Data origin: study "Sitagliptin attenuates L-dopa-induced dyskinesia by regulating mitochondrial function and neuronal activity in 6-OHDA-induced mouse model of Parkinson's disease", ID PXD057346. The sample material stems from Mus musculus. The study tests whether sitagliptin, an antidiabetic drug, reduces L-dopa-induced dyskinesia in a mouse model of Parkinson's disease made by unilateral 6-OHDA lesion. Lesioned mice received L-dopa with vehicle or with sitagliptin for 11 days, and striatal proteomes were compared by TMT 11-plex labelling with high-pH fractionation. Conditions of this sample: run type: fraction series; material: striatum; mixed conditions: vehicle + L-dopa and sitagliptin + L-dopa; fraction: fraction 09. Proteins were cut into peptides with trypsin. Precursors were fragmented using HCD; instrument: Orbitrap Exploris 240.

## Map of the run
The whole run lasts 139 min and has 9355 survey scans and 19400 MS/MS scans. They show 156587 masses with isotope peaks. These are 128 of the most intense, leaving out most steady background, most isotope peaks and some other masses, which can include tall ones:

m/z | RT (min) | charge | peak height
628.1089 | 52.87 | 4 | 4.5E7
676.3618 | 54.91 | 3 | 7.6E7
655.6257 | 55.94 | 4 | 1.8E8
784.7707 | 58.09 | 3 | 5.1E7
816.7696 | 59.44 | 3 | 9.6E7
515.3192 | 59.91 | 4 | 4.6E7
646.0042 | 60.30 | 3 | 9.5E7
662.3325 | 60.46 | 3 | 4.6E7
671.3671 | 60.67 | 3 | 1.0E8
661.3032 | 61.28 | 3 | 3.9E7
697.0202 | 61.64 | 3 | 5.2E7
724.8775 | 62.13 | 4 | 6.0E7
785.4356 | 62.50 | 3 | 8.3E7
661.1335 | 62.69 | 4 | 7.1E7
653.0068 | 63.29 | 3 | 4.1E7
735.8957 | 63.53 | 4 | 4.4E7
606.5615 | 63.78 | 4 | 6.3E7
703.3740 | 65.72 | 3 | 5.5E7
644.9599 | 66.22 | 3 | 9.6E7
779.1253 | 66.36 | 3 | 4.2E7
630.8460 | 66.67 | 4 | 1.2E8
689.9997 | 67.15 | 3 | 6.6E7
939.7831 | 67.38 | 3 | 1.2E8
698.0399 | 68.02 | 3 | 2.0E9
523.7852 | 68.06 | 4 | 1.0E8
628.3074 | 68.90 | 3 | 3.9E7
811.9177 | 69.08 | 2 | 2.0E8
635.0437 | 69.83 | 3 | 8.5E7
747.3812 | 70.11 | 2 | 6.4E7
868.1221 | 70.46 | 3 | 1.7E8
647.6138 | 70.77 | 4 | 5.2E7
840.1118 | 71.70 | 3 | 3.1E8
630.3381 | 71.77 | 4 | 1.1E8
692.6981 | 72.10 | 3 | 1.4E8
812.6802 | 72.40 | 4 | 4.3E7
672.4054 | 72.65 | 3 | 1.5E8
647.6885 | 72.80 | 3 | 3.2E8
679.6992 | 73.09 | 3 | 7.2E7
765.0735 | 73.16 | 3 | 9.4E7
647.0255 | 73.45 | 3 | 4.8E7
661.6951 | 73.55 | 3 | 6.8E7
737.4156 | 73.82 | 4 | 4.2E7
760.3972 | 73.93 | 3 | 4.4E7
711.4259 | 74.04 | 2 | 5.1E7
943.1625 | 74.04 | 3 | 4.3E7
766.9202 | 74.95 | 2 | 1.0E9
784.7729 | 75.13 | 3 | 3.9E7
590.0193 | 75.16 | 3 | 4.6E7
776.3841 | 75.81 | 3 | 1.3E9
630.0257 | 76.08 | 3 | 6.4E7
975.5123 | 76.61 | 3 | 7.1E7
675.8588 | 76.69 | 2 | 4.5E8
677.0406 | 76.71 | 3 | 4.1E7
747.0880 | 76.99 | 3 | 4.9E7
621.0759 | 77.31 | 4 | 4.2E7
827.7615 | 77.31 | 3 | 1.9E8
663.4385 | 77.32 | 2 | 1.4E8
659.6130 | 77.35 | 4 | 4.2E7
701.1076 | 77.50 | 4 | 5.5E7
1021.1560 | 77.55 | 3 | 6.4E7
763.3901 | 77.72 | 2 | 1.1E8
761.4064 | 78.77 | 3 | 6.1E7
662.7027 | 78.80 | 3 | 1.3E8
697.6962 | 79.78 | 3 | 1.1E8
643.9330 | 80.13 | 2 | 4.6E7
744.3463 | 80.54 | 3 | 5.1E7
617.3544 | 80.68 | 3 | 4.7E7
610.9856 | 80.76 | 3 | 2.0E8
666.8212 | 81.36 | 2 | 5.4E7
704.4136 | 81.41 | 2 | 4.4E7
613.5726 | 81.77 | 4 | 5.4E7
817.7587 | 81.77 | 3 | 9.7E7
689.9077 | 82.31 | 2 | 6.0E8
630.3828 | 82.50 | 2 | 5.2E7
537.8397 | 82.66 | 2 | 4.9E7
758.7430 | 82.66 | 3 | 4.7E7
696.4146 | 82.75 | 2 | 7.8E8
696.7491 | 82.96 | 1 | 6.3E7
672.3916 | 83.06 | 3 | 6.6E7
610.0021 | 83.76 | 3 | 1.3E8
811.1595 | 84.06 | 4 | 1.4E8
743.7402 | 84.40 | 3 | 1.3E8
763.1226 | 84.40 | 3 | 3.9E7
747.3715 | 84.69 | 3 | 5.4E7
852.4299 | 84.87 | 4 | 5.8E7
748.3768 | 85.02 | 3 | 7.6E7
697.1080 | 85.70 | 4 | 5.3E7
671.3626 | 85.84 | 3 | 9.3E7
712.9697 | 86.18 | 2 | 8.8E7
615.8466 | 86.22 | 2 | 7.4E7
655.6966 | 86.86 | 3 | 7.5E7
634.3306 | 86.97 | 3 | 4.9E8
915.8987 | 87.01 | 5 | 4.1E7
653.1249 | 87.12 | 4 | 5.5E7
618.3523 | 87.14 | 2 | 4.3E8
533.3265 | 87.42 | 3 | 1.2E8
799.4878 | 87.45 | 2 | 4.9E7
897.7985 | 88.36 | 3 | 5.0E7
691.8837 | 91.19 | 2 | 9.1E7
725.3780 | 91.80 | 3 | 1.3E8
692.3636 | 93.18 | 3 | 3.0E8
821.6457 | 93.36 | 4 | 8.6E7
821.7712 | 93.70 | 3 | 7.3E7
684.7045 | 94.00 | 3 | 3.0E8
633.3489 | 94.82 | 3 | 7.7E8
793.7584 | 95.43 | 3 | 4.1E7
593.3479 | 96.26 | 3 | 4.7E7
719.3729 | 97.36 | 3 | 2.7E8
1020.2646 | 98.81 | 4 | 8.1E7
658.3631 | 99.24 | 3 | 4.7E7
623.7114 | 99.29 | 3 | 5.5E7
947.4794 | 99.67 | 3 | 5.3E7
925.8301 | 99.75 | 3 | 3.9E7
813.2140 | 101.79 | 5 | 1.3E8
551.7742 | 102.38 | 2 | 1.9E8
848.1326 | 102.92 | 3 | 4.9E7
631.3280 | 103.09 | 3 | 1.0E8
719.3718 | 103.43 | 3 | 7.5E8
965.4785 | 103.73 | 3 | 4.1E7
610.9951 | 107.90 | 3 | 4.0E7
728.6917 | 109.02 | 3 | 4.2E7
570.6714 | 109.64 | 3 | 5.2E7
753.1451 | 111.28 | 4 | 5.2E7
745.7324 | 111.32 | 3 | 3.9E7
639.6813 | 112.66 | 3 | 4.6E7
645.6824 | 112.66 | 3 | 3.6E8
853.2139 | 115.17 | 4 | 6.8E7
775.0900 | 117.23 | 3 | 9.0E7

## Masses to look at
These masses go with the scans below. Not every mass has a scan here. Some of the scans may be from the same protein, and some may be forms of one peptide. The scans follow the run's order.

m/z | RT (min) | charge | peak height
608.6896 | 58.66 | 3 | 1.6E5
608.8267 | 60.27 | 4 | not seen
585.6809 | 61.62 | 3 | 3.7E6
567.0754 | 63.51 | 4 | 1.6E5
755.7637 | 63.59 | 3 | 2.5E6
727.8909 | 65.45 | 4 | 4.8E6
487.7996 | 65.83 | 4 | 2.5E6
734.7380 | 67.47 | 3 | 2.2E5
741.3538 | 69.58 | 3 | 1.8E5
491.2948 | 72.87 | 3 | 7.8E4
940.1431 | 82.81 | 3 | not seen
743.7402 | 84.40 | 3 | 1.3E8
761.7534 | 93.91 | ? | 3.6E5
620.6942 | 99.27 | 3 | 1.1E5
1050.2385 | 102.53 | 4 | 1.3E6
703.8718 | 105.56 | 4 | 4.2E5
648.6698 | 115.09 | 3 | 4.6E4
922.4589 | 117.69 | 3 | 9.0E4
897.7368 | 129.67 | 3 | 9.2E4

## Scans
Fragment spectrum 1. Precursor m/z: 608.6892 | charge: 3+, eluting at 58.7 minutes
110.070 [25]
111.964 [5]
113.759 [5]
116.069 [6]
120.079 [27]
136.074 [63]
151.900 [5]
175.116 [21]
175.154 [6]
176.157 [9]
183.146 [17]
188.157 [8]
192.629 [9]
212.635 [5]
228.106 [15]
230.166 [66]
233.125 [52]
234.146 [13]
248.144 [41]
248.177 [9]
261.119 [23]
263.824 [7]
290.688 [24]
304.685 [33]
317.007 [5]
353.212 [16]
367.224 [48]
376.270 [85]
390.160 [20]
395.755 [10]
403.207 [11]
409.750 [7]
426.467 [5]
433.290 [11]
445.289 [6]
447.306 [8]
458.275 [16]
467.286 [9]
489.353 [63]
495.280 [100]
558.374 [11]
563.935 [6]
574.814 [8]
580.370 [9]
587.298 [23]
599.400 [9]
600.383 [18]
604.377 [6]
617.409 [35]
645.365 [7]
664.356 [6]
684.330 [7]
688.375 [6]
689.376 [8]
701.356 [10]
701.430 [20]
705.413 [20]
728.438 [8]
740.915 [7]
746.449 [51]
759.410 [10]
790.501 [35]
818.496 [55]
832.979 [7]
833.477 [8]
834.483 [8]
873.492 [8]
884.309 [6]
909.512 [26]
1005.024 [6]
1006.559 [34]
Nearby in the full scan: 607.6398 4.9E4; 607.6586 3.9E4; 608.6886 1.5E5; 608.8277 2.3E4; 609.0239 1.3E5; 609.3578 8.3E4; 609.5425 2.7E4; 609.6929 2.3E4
Peptide call: [TMT6plex]-HQLPLPYEQLK[TMT6plex] (99%)
Fragment annotation: 110.07 Imm-H, 136.07 Imm-Y, 230.17 whole tag, 233.13 int PY-CO, 248.14 b2++, 261.12 int PY, 304.69 b3++, 353.21 b4++, 367.22 b1, 376.27 y1, 390.16 int PYE, 409.75 b5++, 458.28 b6++, 467.29 a2, 489.35 y2, 495.28 b2, 580.37 a3, 599.40 y3-H2O, 600.38 y3-NH3, 617.41 y3, 705.41 b4, 728.44 y4-H2O, 746.45 y4, 790.50 a5, 818.50 b5, 909.51 y5, 1006.56 y6

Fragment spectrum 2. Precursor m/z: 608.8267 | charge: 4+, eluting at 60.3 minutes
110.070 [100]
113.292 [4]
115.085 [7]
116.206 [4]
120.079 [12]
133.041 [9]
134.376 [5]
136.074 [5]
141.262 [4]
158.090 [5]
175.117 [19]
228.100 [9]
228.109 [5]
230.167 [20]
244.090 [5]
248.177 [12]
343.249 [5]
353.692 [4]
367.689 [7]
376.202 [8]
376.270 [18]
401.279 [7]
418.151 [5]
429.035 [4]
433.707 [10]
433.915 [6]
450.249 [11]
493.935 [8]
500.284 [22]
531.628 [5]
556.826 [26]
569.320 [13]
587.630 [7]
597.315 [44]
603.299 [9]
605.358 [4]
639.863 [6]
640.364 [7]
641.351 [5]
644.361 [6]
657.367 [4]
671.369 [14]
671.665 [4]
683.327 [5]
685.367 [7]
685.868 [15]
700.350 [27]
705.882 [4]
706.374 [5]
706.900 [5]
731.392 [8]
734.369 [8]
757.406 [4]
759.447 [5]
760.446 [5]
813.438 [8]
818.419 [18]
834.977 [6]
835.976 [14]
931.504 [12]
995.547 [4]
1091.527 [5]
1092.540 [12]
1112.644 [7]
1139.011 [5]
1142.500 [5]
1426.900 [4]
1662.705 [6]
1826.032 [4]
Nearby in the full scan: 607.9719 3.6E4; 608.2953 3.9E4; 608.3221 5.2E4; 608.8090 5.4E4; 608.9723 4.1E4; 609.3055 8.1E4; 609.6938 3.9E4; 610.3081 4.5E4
Peptide call: [TMT6plex]-GRLGGTVELPC[Carbamidomethyl]HLLPPTTER (90%)
Fragment annotation: 110.07 Imm-H, 133.04 Imm-C(cam), 158.09 y1-NH3, 175.12 y1, 230.17 whole tag, 500.28 b8++, 556.83 b9++, 603.30 y5, 605.36 b10++, 683.33 y6-NH3, 685.37 b11++, 700.35 y6, 813.44 y7, 1112.64 b9

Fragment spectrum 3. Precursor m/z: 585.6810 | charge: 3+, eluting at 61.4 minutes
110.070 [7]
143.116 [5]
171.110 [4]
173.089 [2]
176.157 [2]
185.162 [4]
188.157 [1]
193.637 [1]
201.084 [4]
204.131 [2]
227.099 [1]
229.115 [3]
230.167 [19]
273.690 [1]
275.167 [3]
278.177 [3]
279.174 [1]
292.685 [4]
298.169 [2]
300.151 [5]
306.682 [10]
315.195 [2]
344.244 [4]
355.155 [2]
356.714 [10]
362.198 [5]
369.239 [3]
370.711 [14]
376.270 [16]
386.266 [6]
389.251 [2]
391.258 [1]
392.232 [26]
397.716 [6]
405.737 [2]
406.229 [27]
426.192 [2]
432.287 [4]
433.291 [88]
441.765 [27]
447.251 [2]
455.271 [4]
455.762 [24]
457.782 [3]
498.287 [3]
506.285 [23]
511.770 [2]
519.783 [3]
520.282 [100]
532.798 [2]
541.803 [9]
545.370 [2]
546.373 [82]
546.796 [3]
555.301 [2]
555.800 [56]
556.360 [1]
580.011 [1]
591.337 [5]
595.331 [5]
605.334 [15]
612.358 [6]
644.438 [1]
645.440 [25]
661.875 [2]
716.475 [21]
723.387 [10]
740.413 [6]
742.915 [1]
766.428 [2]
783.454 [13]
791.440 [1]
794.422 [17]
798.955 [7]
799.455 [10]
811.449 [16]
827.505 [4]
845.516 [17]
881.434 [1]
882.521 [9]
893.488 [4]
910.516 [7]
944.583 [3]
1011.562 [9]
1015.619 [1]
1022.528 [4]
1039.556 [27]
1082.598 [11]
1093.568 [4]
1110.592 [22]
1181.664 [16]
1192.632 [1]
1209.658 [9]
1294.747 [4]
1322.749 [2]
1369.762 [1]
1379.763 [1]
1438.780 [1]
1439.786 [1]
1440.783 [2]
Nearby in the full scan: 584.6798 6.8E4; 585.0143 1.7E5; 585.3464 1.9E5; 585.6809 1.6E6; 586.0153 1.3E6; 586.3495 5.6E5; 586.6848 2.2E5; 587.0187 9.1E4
Peptide call: [TMT6plex]-RPEQAVEAVLGK[TMT6plex] (99%)
Fragment annotation: 143.12 int AV-CO, 171.11 int AV, 173.09 int EA-CO, 193.64 b1++, 201.08 int EA, 227.10 int PE, 229.12 int VE, 230.17 whole tag, 273.69 y3++, 298.17 b3-NH3++, 300.15 int AVE, 306.68 b3++, 355.16 int PEQ, 362.20 b4-NH3++, 370.71 b4++, 376.27 y1, 386.27 b1, 397.72 b5-NH3++, 406.23 b5++, 426.19 int PEQA, 433.29 y2, 447.25 b6-NH3++, 455.76 b6++, 511.77 b7-NH3++, 520.28 b7++, 546.37 y3, 546.80 b8-H2O++, 555.80 b8++, 595.33 b3-NH3, 605.33 b9++, 612.36 b3, 645.44 y4, 661.88 b10++, 716.48 y5, 723.39 b4-NH3, 740.41 b4, 783.45 a5, 794.42 b5-NH3, 811.45 b5, 827.51 y6-H2O, 845.52 y6, 882.52 a6, 893.49 b6-NH3, 910.52 b6, 944.58 y7, 1011.56 a7, 1015.62 y8, 1022.53 b7-NH3, 1039.56 b7, 1082.60 a8, 1093.57 b8-NH3, 1110.59 b8, 1181.66 a9, 1192.63 b9-NH3, 1209.66 b9, 1294.75 a10, 1322.75 b10, 1369.76 y11, 1379.76 b11

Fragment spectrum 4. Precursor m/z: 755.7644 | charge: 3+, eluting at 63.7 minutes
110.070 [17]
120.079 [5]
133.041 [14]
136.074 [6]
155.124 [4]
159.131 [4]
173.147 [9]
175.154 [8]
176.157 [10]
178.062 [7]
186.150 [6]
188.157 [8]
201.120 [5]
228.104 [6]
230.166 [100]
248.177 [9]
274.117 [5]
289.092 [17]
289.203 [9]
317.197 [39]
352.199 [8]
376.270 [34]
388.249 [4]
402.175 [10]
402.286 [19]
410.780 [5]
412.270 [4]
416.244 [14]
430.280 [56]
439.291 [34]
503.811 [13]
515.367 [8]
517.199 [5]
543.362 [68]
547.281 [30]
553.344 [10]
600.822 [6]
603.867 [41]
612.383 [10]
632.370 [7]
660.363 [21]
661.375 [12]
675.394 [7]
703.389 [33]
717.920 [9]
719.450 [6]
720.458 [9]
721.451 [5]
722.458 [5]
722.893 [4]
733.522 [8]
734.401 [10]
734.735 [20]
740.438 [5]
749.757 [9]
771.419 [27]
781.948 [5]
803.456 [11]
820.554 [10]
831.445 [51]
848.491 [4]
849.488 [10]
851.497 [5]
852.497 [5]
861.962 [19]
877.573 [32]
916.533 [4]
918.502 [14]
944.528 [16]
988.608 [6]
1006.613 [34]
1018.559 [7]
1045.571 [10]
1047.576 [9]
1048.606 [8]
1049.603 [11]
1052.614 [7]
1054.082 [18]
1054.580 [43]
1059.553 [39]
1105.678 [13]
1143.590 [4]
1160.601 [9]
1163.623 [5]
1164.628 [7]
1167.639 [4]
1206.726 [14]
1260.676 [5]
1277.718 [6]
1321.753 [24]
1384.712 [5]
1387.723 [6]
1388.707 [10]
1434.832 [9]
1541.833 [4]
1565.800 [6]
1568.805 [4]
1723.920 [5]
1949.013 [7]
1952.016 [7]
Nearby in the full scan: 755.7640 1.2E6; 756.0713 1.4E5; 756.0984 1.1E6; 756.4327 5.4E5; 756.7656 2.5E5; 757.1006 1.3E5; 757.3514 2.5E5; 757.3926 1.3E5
Peptide call: [TMT6plex]-SIIC[Carbamidomethyl]QIDTVEGSK[TMT6plex]K[TMT6plex] (99%)
Fragment annotation: 133.04 Imm-C(cam), 201.12 int TV, 230.17 whole tag, 274.12 int IC[Carbamidomethyl], 289.09 int C[Carbamidomethyl]Q, 289.20 a1, 317.20 b1, 376.27 y1, 402.18 int IC[Carbamidomethyl]Q, 402.29 a2, 410.78 y3++, 412.27 b2-H2O, 430.28 b2, 439.29 y4++, 503.81 y5++, 515.37 a3, 517.20 int C[Carbamidomethyl]QID, 543.36 b3, 553.34 y6++, 603.87 y7++, 661.38 y8++, 675.39 a4, 703.39 b4, 717.92 y9++, 733.52 y2, 749.76 precursor-H2O+++, 781.95 y10++, 803.46 a5, 820.55 y3, 831.45 b5, 861.96 y11++, 877.57 y4, 916.53 a6, 918.50 y12++, 944.53 b6, 988.61 y5-H2O, 1006.61 y5, 1059.55 b7, 1105.68 y6, 1160.60 b8, 1206.73 y7, 1321.75 y8, 1388.71 b10, 1434.83 y9

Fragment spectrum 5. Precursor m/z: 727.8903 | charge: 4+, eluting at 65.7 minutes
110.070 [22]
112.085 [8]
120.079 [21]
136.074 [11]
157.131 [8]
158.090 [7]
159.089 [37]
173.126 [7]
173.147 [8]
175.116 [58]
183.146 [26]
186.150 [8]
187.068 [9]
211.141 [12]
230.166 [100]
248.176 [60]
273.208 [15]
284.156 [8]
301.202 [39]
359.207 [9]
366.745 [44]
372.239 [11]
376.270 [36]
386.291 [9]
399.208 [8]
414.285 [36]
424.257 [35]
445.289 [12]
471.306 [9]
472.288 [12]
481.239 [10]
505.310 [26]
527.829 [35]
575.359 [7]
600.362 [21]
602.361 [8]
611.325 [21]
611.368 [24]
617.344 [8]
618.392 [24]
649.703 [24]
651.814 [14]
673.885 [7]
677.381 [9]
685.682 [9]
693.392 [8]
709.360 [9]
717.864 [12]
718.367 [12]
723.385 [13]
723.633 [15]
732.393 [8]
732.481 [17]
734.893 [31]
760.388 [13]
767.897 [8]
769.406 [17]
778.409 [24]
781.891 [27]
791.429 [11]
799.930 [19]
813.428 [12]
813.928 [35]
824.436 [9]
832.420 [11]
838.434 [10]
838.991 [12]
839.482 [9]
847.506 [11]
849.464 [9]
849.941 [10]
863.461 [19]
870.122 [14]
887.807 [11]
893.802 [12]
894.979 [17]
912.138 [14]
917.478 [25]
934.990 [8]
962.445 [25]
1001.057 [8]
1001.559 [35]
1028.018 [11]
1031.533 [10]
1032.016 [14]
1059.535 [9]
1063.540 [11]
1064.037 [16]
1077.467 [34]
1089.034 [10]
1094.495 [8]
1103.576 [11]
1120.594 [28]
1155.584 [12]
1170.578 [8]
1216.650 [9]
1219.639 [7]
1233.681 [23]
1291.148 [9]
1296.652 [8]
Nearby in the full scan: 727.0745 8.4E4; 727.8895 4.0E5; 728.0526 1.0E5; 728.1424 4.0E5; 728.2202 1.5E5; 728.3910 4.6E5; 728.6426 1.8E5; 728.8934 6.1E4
Peptide call: [TMT6plex]-ALWC[Carbamidomethyl]SDDK[TMT6plex]QILSADDK[TMT6plex]TVR (99%)
Fragment annotation: 112.09 Imm-R-NH3, 158.09 y1-NH3, 159.09 Imm-W, 175.12 y1, 230.17 whole tag, 273.21 a1, 301.20 b1, 366.75 y4++, 386.29 a2, 414.29 b2, 424.26 y5++, 600.36 b3, 611.37 y12+++, 617.34 y9++, 649.70 y13+++, 673.89 y10++, 717.86 b8++, 718.37 b8++ iso1, 723.39 precursor-H2O++++, 723.63 precursor-NH3++++, 732.39 a4, 732.48 y4, 760.39 b4, 781.89 b9++, 832.42 y17+++, 838.43 b10++, 847.51 y5, 870.12 y18+++, 894.98 b11++, 912.14 b18+++, 962.45 b6, 1077.47 b7, 1089.03 b15++, 1103.58 y8-NH3, 1120.59 y8, 1216.65 y9-NH3, 1233.68 y9

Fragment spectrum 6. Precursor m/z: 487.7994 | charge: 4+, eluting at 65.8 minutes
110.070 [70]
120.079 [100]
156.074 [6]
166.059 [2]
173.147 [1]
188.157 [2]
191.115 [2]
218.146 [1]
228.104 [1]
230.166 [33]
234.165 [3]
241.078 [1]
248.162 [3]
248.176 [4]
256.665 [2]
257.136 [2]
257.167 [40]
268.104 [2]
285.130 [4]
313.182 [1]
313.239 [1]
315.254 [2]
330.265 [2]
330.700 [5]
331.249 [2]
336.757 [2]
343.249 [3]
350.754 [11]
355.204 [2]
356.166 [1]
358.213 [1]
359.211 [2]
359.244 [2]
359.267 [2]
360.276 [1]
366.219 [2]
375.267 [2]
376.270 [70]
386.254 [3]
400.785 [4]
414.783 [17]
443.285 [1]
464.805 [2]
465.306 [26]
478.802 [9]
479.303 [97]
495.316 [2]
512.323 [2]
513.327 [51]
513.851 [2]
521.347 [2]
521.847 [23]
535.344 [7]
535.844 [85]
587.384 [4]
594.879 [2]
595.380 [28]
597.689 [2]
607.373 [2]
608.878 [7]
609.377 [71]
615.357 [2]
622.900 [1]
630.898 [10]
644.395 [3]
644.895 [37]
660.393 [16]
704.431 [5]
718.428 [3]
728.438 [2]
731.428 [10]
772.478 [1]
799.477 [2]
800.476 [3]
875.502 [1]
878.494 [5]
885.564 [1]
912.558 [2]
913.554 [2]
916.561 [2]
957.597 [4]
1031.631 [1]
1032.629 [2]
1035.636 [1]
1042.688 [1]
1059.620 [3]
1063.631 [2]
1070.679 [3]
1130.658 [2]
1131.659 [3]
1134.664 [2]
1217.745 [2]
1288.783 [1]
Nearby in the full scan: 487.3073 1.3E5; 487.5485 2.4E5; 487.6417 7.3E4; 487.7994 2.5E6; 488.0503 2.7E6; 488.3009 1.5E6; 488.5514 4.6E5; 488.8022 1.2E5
Peptide call: [TMT6plex]-LK[TMT6plex]QELFAFHK[TMT6plex] (99%)
Fragment annotation: 110.07 Imm-H, 120.08 Imm-F, 230.17 whole tag, 257.14 int FH-CO, 257.17 y2++, 285.13 int FH, 315.25 a1, 330.70 y3++, 343.25 b1, 350.75 b2++, 356.17 int AFH, 359.24 y1-NH3, 366.22 y4++, 376.27 y1, 414.78 b3++, 479.30 b4++, 495.32 y2-H2O, 513.33 y2, 535.84 b5++, 609.38 b6++, 615.36 int K[TMT6plex]QE, 644.90 b7++, 660.39 y3, 718.43 b8++, 728.44 int K[TMT6plex]QEL, 731.43 y4, 878.49 y5, 957.60 b4, 1042.69 a5, 1070.68 b5, 1217.75 b6, 1288.78 b7

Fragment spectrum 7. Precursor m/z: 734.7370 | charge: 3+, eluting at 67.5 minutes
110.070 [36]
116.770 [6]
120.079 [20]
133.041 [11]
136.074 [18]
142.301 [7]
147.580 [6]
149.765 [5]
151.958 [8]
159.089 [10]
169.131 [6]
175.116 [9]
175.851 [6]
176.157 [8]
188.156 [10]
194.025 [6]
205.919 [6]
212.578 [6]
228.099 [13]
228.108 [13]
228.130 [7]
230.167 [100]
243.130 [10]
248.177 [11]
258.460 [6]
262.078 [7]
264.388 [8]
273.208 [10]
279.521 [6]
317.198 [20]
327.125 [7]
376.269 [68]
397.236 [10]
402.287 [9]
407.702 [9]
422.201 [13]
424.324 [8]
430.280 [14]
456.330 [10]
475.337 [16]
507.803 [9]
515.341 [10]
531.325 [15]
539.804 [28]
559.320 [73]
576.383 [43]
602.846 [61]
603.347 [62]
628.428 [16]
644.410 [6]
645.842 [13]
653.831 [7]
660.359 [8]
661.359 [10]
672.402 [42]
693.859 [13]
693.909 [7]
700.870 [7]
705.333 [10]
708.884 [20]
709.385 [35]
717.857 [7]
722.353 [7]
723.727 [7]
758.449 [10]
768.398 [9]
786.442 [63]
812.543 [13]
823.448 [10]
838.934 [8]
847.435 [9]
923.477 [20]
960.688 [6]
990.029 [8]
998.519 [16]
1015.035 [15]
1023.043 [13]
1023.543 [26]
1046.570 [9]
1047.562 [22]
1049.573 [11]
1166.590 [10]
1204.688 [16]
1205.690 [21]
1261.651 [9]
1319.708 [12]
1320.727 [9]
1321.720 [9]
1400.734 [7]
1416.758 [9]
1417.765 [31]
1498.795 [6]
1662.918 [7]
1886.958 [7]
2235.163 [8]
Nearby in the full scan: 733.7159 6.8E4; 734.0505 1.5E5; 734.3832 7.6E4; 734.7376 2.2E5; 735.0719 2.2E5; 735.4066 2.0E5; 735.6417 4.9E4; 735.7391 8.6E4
Peptide call: [TMT6plex]-SLELNPN[Deamidated]NC[Carbamidomethyl]TALLRK[TMT6plex] (99%)
Fragment annotation: 133.04 Imm-C(cam), 230.17 whole tag, 317.20 b1, 327.13 int NPN[Deamidated], 376.27 y1, 402.29 a2, 430.28 b2, 515.34 y2-NH3, 531.33 a3, 559.32 b3, 602.85 y8++, 603.35 y8++ iso1, 628.43 y3-NH3, 644.41 a4, 660.36 y9++, 672.40 b4, 708.88 y10++, 709.39 y10++ iso1, 758.45 a5, 786.44 b5, 812.54 y5-NH3, 998.52 b7, 1204.69 y8, 1205.69 y8 iso1, 1319.71 y9, 1416.76 y10

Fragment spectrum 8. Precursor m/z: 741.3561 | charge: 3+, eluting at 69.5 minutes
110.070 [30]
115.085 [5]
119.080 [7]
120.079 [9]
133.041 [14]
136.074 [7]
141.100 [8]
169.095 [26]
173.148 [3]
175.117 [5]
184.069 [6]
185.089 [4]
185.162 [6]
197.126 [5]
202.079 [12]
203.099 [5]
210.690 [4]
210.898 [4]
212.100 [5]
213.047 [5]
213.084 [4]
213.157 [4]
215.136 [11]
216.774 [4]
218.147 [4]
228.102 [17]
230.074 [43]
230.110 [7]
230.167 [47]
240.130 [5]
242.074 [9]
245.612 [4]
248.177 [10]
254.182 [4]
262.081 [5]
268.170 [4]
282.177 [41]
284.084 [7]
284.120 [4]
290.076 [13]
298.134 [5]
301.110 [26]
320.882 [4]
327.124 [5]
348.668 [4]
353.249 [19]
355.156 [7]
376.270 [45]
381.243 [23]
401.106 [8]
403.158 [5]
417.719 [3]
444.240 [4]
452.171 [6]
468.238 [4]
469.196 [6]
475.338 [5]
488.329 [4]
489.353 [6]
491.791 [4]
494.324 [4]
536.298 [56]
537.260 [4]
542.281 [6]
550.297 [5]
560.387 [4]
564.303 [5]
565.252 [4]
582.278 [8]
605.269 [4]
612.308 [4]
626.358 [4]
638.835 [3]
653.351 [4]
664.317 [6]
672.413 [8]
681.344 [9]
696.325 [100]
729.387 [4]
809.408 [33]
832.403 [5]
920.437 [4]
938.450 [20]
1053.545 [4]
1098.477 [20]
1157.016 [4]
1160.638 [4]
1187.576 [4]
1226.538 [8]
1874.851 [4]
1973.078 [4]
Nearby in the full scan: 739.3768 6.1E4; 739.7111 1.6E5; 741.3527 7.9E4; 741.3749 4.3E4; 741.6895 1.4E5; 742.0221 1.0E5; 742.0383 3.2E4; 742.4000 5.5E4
Peptide call: NDAPALVITTQC[Carbamidomethyl]EIC[Carbamidomethyl]C[Carbamidomethyl]K[TMT6plex] (99%)
Fragment annotation: 133.04 Imm-C(cam), 141.10 int AP-CO, 169.10 int AP, 185.09 int TT-H2O, 185.16 int LV-CO, 197.13 int IT-H2O, 202.08 a2, 203.10 int TT, 212.10 int TQ-H2O, 213.05 b2-NH3, 213.16 int LV, 215.14 int IT, 230.07 b2, 230.11 int TQ, 230.17 whole tag, 240.13 int APA, 262.08 int C[Carbamidomethyl]E-CO, 282.18 int PAL, 284.08 b3-NH3, 284.12 int DAP, 290.08 int C[Carbamidomethyl]E, 301.11 b3, 348.67 y3++, 355.16 int DAPA, 376.27 y1, 381.24 int PALV, 403.16 int C[Carbamidomethyl]EI, 444.24 int ITTQ, 452.17 b5-NH3, 469.20 b5, 494.32 int PALVI, 536.30 y2, 565.25 b6-NH3, 582.28 b6, 653.35 a7, 664.32 b7-NH3, 681.34 b7, 696.33 y3, 809.41 y4, 920.44 y5-H2O, 938.45 y5, 1098.48 y6, 1226.54 y7

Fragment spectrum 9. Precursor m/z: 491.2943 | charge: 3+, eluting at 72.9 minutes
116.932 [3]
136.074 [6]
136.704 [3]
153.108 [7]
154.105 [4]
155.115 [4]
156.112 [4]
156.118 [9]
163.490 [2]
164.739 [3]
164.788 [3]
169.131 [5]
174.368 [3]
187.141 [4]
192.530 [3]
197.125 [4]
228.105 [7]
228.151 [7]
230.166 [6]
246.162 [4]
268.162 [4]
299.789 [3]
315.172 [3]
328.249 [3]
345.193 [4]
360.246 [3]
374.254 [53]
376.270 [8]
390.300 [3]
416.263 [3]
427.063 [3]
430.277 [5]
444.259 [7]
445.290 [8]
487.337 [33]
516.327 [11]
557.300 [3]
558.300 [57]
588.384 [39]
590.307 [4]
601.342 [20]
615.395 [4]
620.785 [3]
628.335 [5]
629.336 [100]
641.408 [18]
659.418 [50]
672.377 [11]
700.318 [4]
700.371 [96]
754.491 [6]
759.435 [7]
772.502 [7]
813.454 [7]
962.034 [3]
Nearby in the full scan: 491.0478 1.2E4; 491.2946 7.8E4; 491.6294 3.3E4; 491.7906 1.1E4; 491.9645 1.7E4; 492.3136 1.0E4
Peptide call: [TMT6plex]-DQLNITLS[Dehydrated]K[TMT6plex] (65%); or [TMT6plex]-DQLNIT[Dehydrated]LSK[TMT6plex] (25%)
The fragments leave the site open.
Fragment annotation under the best match: 230.17 whole tag, 345.19 b1, 376.27 y1, 445.29 y2, 641.41 y4-H2O, 659.42 y4, 672.38 a4, 700.37 b4, 754.49 y5-H2O, 772.50 y5, 813.45 b5

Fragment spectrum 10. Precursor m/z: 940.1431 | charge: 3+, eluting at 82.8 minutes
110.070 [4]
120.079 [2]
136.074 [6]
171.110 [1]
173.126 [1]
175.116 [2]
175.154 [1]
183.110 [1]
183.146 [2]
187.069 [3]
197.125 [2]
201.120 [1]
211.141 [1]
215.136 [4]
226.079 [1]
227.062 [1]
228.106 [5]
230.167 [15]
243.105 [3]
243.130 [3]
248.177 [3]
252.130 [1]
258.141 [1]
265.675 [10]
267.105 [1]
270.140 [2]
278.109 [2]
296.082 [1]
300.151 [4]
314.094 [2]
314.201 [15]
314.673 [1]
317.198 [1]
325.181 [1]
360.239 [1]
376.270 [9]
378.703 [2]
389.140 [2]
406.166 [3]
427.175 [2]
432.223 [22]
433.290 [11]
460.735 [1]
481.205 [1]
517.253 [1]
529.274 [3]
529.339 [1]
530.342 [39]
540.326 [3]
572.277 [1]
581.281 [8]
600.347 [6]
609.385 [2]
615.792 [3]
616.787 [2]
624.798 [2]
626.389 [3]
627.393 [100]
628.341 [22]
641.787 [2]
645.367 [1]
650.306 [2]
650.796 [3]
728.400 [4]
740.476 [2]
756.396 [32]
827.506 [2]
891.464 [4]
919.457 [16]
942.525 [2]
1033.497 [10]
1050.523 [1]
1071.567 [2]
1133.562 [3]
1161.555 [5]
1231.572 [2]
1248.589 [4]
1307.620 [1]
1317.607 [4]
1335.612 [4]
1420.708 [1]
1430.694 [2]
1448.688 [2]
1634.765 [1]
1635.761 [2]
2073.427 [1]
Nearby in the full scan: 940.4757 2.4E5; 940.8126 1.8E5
Peptide call: [TMT6plex]-SDPVQYNQSSLGEIEDSLPPGK[TMT6plex] (99%)
Fragment annotation: 136.07 Imm-Y, 171.11 int LG, 173.13 int SL-CO, 183.11 int SL-H2O, 183.15 int LP-CO, 187.07 int GE, 197.13 int PV, 201.12 int SL, 211.14 int LP, 215.14 int EI-CO, 230.17 whole tag, 243.11 int NQ, 243.13 int EI, 252.13 int PPG, 258.14 int SLG, 265.68 y3++, 278.11 int YN, 300.15 int LGE, 314.20 y4++, 317.20 b1, 325.18 int PVQ, 376.27 y1, 406.17 int QYN, 432.22 b2, 433.29 y2, 529.27 b3, 530.34 y3, 600.35 a4, 609.39 y4-H2O, 627.39 y4, 628.34 b4, 728.40 a5, 740.48 y5, 756.40 b5, 827.51 y6, 891.46 a6, 919.46 b6, 942.53 y7, 1033.50 b7, 1071.57 y8, 1133.56 a8, 1161.56 b8, 1248.59 b9, 1307.62 a10, 1317.61 b10-H2O, 1335.61 b10, 1420.71 a11, 1430.69 b11-H2O, 1448.69 b11, 1634.77 b13, 1635.76 b13 iso1

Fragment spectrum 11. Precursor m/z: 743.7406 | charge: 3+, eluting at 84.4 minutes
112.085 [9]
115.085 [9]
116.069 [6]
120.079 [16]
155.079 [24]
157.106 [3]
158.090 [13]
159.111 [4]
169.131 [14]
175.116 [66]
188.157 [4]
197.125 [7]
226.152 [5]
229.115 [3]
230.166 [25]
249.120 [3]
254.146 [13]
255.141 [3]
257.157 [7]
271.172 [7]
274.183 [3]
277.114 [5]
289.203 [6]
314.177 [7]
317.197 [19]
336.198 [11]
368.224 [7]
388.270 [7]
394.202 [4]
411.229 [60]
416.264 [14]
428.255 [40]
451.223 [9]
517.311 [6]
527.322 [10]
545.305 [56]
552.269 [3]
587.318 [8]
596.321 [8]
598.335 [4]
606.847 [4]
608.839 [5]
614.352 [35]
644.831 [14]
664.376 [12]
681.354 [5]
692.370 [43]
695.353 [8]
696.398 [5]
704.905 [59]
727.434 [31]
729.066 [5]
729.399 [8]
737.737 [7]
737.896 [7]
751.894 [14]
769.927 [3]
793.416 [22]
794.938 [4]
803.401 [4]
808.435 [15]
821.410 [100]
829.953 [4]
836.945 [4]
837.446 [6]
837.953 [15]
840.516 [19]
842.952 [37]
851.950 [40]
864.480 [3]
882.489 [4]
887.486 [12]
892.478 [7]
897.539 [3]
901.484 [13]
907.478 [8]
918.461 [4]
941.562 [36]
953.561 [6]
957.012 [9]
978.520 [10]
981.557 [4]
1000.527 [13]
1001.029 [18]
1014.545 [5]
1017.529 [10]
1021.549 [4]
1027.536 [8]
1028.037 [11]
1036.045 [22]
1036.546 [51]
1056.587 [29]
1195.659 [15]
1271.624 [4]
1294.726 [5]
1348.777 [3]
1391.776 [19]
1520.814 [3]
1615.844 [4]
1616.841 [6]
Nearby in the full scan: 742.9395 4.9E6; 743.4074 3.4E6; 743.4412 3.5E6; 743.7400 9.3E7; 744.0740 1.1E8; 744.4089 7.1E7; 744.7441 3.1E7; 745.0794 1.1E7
Peptide call: [TMT6plex]-SVEFEPVRDTLLSVPGVR (99%)
Fragment annotation: 112.09 Imm-R-NH3, 120.08 Imm-F, 155.08 int PG, 157.11 y1-H2O, 158.09 y1-NH3, 169.13 int PV-CO, 175.12 y1, 197.13 int PV, 229.12 int VE, 230.17 whole tag, 249.12 int EF-CO, 254.15 int VPG, 257.16 y2-NH3, 274.18 y2, 277.11 int EF, 289.20 a1, 314.18 y3-NH3, 317.20 b1, 388.27 a2, 411.23 y4-NH3, 416.26 b2, 428.26 y4, 517.31 a3, 527.32 y5, 545.31 b3, 587.32 b8++, 598.34 y11-NH3++, 606.85 y11++, 614.35 y6, 644.83 b9++, 664.38 a4, 692.37 b4, 695.35 b10++, 696.40 y13-NH3++, 704.91 y13++, 727.43 y7, 737.74 precursor-H2O+++, 751.89 b11++, 793.42 a5, 803.40 b5-H2O, 808.44 b12++, 821.41 b5, 840.52 y8, 842.95 b13-H2O++, 851.95 b13++, 892.48 b14-H2O++, 901.48 b14++, 907.48 y16++, 918.46 b6, 941.56 y9, 957.01 y17++, 978.52 b16++, 1017.53 b7, 1056.59 y10, 1195.66 y11-NH3, 1271.62 b9-NH3, 1294.73 y12-NH3, 1391.78 y13-NH3, 1520.81 y14-NH3

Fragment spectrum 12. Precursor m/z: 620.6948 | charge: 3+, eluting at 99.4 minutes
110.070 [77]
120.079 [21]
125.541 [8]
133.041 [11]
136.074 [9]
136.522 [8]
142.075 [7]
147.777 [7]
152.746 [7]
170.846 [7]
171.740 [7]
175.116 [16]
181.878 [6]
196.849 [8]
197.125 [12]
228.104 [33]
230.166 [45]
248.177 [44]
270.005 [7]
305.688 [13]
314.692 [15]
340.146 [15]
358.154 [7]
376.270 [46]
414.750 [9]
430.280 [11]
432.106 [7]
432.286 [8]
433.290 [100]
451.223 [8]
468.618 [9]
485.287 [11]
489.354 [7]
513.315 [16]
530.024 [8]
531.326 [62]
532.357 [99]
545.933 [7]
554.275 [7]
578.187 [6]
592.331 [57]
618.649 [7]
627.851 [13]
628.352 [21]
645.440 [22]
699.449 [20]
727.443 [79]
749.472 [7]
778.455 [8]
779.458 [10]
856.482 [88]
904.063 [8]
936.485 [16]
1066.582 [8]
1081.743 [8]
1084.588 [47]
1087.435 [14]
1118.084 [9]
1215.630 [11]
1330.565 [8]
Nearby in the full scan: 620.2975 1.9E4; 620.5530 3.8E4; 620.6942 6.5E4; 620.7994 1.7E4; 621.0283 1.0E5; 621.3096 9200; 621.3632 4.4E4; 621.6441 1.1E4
Peptide call: [TMT6plex]-SITPVEIDMIVGK[TMT6plex] (99%)
Fragment annotation: 197.13 int PV, 230.17 whole tag, 340.15 int EID-H2O, 358.15 int EID, 376.27 y1, 430.28 b2, 433.29 y2, 513.32 b3-H2O, 531.33 b3, 532.36 y3, 554.28 int PVEID, 645.44 y4, 699.45 a5, 727.44 b5, 856.48 b6, 1066.58 b8-H2O, 1084.59 b8, 1215.63 b9

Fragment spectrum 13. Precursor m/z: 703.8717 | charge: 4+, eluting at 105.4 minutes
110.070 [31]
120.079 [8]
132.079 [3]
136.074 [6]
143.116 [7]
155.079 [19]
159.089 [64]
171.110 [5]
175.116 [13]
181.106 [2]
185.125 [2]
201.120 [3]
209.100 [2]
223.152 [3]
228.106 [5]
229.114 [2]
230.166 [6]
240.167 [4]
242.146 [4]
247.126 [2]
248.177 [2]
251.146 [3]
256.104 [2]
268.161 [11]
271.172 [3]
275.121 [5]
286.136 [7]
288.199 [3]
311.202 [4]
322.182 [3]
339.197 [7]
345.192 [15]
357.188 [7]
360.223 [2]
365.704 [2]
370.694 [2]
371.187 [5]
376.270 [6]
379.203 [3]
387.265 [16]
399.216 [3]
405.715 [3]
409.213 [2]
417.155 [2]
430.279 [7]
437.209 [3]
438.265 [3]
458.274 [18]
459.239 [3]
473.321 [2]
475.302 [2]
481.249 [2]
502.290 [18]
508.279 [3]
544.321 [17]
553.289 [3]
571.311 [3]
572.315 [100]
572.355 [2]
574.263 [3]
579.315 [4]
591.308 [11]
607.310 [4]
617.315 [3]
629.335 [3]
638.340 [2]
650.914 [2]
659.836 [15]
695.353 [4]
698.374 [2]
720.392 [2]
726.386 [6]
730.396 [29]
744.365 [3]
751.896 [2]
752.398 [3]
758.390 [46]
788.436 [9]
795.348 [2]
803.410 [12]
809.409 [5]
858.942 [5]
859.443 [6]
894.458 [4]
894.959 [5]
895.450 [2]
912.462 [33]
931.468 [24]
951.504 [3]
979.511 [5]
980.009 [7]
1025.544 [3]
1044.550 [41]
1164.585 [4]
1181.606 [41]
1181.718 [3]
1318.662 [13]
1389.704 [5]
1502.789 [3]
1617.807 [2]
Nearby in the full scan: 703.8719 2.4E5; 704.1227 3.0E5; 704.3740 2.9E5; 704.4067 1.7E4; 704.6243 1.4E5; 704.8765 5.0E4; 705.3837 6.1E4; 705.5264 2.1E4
Peptide call: [TMT6plex]-DLNWPGLAVDLAHHLQVSDDVIR (99%)
Fragment annotation: 110.07 Imm-H, 143.12 int GL-CO, 155.08 int PG, 159.09 Imm-W, 171.11 int GL, 175.12 y1, 181.11 int AH-CO, 185.13 int LA, 201.12 int DL-CO, 209.10 int AH, 223.15 int HL-CO, 229.11 int DL, 230.17 whole tag, 242.15 int LQ, 247.13 int HH-CO, 251.15 int HL, 268.16 int PGL, 271.17 y2-NH3, 275.12 int HH, 286.14 int AVD, 288.20 y2, 322.18 int LAH, 339.20 int PGLA, 345.19 b1, 379.20 int HLQ, 387.27 y3, 399.22 int LAVD, 417.16 int VSDD, 430.28 a2, 437.21 int DLAH, 438.27 int PGLAV, 458.27 b2, 459.24 int LAHH, 502.29 y4, 544.32 a3, 553.29 int PGLAVD, 572.32 b3, 591.31 y10++, 617.32 y5, 659.84 y11++, 695.35 y12++, 730.40 a4, 751.90 y13++, 752.40 y13++ iso1, 758.39 b4, 803.41 y7, 809.41 y14++, 858.94 y15++, 859.44 y15++ iso1, 894.46 y16++, 894.96 y16++ iso1, 912.46 b6, 931.47 y8, 979.51 y18++, 980.01 y18++ iso1, 1025.54 b7, 1044.55 y9, 1164.59 y10-NH3, 1181.61 y10, 1318.66 y11, 1389.70 y12, 1502.79 y13, 1617.81 y14

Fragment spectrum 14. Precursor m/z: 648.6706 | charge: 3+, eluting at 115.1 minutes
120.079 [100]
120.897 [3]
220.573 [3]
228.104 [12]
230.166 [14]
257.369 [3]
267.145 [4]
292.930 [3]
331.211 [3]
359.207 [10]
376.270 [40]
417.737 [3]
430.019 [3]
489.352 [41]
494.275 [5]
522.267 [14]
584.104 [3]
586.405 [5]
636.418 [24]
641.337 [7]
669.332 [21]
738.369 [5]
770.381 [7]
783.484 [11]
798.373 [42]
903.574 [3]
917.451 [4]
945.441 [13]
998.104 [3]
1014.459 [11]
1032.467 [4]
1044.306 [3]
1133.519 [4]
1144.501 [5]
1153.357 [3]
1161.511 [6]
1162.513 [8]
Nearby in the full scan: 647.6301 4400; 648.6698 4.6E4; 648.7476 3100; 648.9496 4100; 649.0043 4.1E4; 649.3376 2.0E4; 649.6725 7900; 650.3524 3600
Peptide call: [TMT6plex]-EYFEFSEFFLK[TMT6plex] (99%)
Fragment annotation: 120.08 Imm-F, 230.17 whole tag, 331.21 a1, 359.21 b1, 376.27 y1, 489.35 y2, 494.28 a2, 522.27 b2, 636.42 y3, 641.34 a3, 669.33 b3, 770.38 a4, 783.48 y4, 798.37 b4, 917.45 a5, 945.44 b5, 1014.46 b6-H2O, 1032.47 b6, 1133.52 a7, 1161.51 b7, 1162.51 b7 iso1

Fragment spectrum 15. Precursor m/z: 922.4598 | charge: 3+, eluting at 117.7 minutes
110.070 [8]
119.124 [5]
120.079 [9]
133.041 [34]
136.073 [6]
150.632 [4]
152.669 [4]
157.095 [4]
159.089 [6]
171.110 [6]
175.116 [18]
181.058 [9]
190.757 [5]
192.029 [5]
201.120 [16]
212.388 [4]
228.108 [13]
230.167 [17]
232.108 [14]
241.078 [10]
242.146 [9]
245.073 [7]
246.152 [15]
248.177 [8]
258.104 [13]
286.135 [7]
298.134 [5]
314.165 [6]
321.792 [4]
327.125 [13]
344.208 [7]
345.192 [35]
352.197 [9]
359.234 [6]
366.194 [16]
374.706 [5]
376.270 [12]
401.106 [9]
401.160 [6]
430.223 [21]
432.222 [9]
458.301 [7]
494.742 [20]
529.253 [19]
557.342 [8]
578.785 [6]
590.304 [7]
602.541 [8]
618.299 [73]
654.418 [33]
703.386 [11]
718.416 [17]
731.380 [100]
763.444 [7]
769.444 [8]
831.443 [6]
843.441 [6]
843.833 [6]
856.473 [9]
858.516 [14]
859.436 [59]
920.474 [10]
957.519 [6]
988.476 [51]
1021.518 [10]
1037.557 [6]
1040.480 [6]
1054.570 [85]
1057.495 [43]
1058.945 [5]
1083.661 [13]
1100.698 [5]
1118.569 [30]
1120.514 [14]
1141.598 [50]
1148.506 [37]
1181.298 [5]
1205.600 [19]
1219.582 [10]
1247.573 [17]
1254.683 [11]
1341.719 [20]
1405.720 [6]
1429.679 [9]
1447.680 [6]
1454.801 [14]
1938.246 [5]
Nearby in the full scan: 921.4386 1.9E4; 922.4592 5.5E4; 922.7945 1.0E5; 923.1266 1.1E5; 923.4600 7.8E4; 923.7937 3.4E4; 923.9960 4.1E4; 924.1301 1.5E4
Peptide call: [TMT6plex]-N[Deamidated]SWLQEC[Carbamidomethyl]VLSLSPTSDLM[Oxidation]VIAR (99%)
Fragment annotation: 133.04 Imm-C(cam), 159.09 Imm-W, 175.12 y1, 201.12 int LS, 230.17 whole tag, 242.15 int LQ, 246.15 y2, 258.10 int QE, 286.14 int SPT, 345.19 b1, 359.23 y3, 401.16 int PTSD, 432.22 b2, 458.30 y4, 590.30 a3, 618.30 b3, 654.42 y6-CH4SO, 703.39 a4, 718.42 y6, 731.38 b4, 769.44 y7-CH4SO, 831.44 a5, 856.47 y8-CH4SO, 859.44 b5, 920.47 y8, 957.52 y9-CH4SO, 988.48 b6, 1021.52 y9, 1054.57 y10-CH4SO, 1118.57 y10, 1120.51 a7, 1141.60 y11-CH4SO, 1148.51 b7, 1205.60 y11, 1219.58 a8, 1247.57 b8, 1254.68 y12-CH4SO, 1341.72 y13-CH4SO, 1405.72 y13, 1429.68 b10-H2O, 1447.68 b10, 1454.80 y14-CH4SO

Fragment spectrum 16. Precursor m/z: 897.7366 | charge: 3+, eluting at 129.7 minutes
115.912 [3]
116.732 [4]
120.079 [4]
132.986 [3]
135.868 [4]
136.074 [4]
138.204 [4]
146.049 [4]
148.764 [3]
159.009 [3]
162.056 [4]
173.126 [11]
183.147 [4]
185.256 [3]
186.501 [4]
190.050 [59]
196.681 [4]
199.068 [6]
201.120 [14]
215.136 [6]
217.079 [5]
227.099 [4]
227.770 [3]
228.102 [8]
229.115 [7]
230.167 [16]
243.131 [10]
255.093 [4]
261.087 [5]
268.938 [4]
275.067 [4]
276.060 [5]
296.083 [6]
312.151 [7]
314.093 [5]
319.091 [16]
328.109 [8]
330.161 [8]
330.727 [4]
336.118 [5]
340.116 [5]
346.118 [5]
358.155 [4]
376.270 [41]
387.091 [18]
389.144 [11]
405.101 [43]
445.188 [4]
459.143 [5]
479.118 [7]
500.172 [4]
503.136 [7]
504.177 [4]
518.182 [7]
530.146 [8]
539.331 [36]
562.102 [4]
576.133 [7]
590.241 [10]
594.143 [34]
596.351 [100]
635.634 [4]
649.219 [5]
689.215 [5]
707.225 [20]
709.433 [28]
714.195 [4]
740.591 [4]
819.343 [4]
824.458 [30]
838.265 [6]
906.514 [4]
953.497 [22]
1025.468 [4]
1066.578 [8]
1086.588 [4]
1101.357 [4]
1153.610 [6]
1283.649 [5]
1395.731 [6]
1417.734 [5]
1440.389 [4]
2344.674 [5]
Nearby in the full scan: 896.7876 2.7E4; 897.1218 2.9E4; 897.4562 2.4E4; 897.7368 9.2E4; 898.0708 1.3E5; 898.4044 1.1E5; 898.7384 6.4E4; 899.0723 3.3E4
Peptide call: [Acetyl]-M[Oxidation]EC[Carbamidomethyl]DLMETDILESLEDLGYK[TMT6plex] (99%)
Fragment annotation: 136.07 Imm-Y, 162.06 a1, 173.13 int SL-CO, 190.05 b1, 199.07 int TD-H2O, 201.12 int SL, 215.14 int LE-CO, 217.08 int TD, 229.12 int DL, 230.17 whole tag, 243.13 int LE, 255.09 b2-CH4SO, 261.09 int ME, 276.06 int C[Carbamidomethyl]D, 312.15 int TDI-H2O, 319.09 b2, 328.11 int ETD-H2O, 330.16 int TDI, 346.12 int ETD, 358.16 int LED, 376.27 y1, 387.09 int EC[Carbamidomethyl]D-H2O, 389.14 int C[Carbamidomethyl]DL, 405.10 int EC[Carbamidomethyl]D, 445.19 int SLED, 479.12 b3, 518.18 int EC[Carbamidomethyl]DL, 530.15 b4-CH4SO, 539.33 y2, 576.13 b4-H2O, 594.14 b4, 596.35 y3, 689.22 b5-H2O, 707.23 b5, 709.43 y4, 824.46 y5, 838.27 b6, 953.50 y6, 1066.58 y7, 1153.61 y8, 1395.73 y10

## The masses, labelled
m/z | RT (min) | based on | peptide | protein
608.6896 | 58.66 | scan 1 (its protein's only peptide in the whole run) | [TMT6plex]-HQLPLPYEQLK[TMT6plex] | Mad2l1bp (rests on one peptide)
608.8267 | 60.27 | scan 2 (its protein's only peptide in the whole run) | [TMT6plex]-GRLGGTVELPC[Carbamidomethyl]HLLPPTTER | Nectin2 (rests on one peptide)
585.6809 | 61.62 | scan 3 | [TMT6plex]-RPEQAVEAVLGK[TMT6plex] | Llgl1
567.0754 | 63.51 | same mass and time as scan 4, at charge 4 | [TMT6plex]-SIIC[Carbamidomethyl]QIDTVEGSK[TMT6plex]K[TMT6plex] | Vps13a
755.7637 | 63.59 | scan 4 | [TMT6plex]-SIIC[Carbamidomethyl]QIDTVEGSK[TMT6plex]K[TMT6plex] | Vps13a
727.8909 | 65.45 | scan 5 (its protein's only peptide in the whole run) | [TMT6plex]-ALWC[Carbamidomethyl]SDDK[TMT6plex]QILSADDK[TMT6plex]TVR | Strap (rests on one peptide)
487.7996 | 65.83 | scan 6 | [TMT6plex]-LK[TMT6plex]QELFAFHK[TMT6plex] | Llgl1
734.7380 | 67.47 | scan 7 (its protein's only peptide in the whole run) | [TMT6plex]-SLELNPN[Deamidated]NC[Carbamidomethyl]TALLRK[TMT6plex] | Sugt1 (rests on one peptide)
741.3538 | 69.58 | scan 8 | NDAPALVITTQC[Carbamidomethyl]EIC[Carbamidomethyl]C[Carbamidomethyl]K[TMT6plex] | Vps13a
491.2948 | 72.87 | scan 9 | [TMT6plex]-DQLNITLS[Dehydrated]K[TMT6plex] (site uncertain) | Vps13a
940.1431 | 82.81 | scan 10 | [TMT6plex]-SDPVQYNQSSLGEIEDSLPPGK[TMT6plex] | Vps13a
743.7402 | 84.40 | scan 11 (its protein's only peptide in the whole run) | [TMT6plex]-SVEFEPVRDTLLSVPGVR | Slc30a3 (rests on one peptide)
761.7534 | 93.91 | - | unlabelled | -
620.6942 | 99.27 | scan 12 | [TMT6plex]-SITPVEIDMIVGK[TMT6plex] | Pfn2
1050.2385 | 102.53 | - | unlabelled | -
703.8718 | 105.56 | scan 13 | [TMT6plex]-DLNWPGLAVDLAHHLQVSDDVIR | Rab3gap2
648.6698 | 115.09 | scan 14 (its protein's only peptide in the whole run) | [TMT6plex]-EYFEFSEFFLK[TMT6plex] | Ipo8 (rests on one peptide)
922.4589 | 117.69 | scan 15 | [TMT6plex]-N[Deamidated]SWLQEC[Carbamidomethyl]VLSLSPTSDLM[Oxidation]VIAR | Rab3gap2
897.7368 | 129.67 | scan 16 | [Acetyl]-M[Oxidation]EC[Carbamidomethyl]DLMETDILESLEDLGYK[TMT6plex] | Fam98a

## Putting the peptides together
- Scans 3 and 6: 2 peptides of Lethal(2) giant larvae protein homolog 1 (Llgl1, Q80Y17). These scans cover residues 18-27 and 768-779 of its 1036 residues.
- Scans 4, 8, 9 and 10: 4 peptides of Intermembrane lipid transfer protein VPS13A (Vps13a, Q5H8C4). These scans cover residues 1565-1581, 1832-1840, 1969-1982 and 2415-2436 of its 3166 residues.
- Scans 13 and 15: 2 peptides of Rab3 GTPase-activating protein non-catalytic subunit (Rab3gap2, Q8BMG7). These scans cover residues 71-92 and 1224-1246 of its 1366 residues.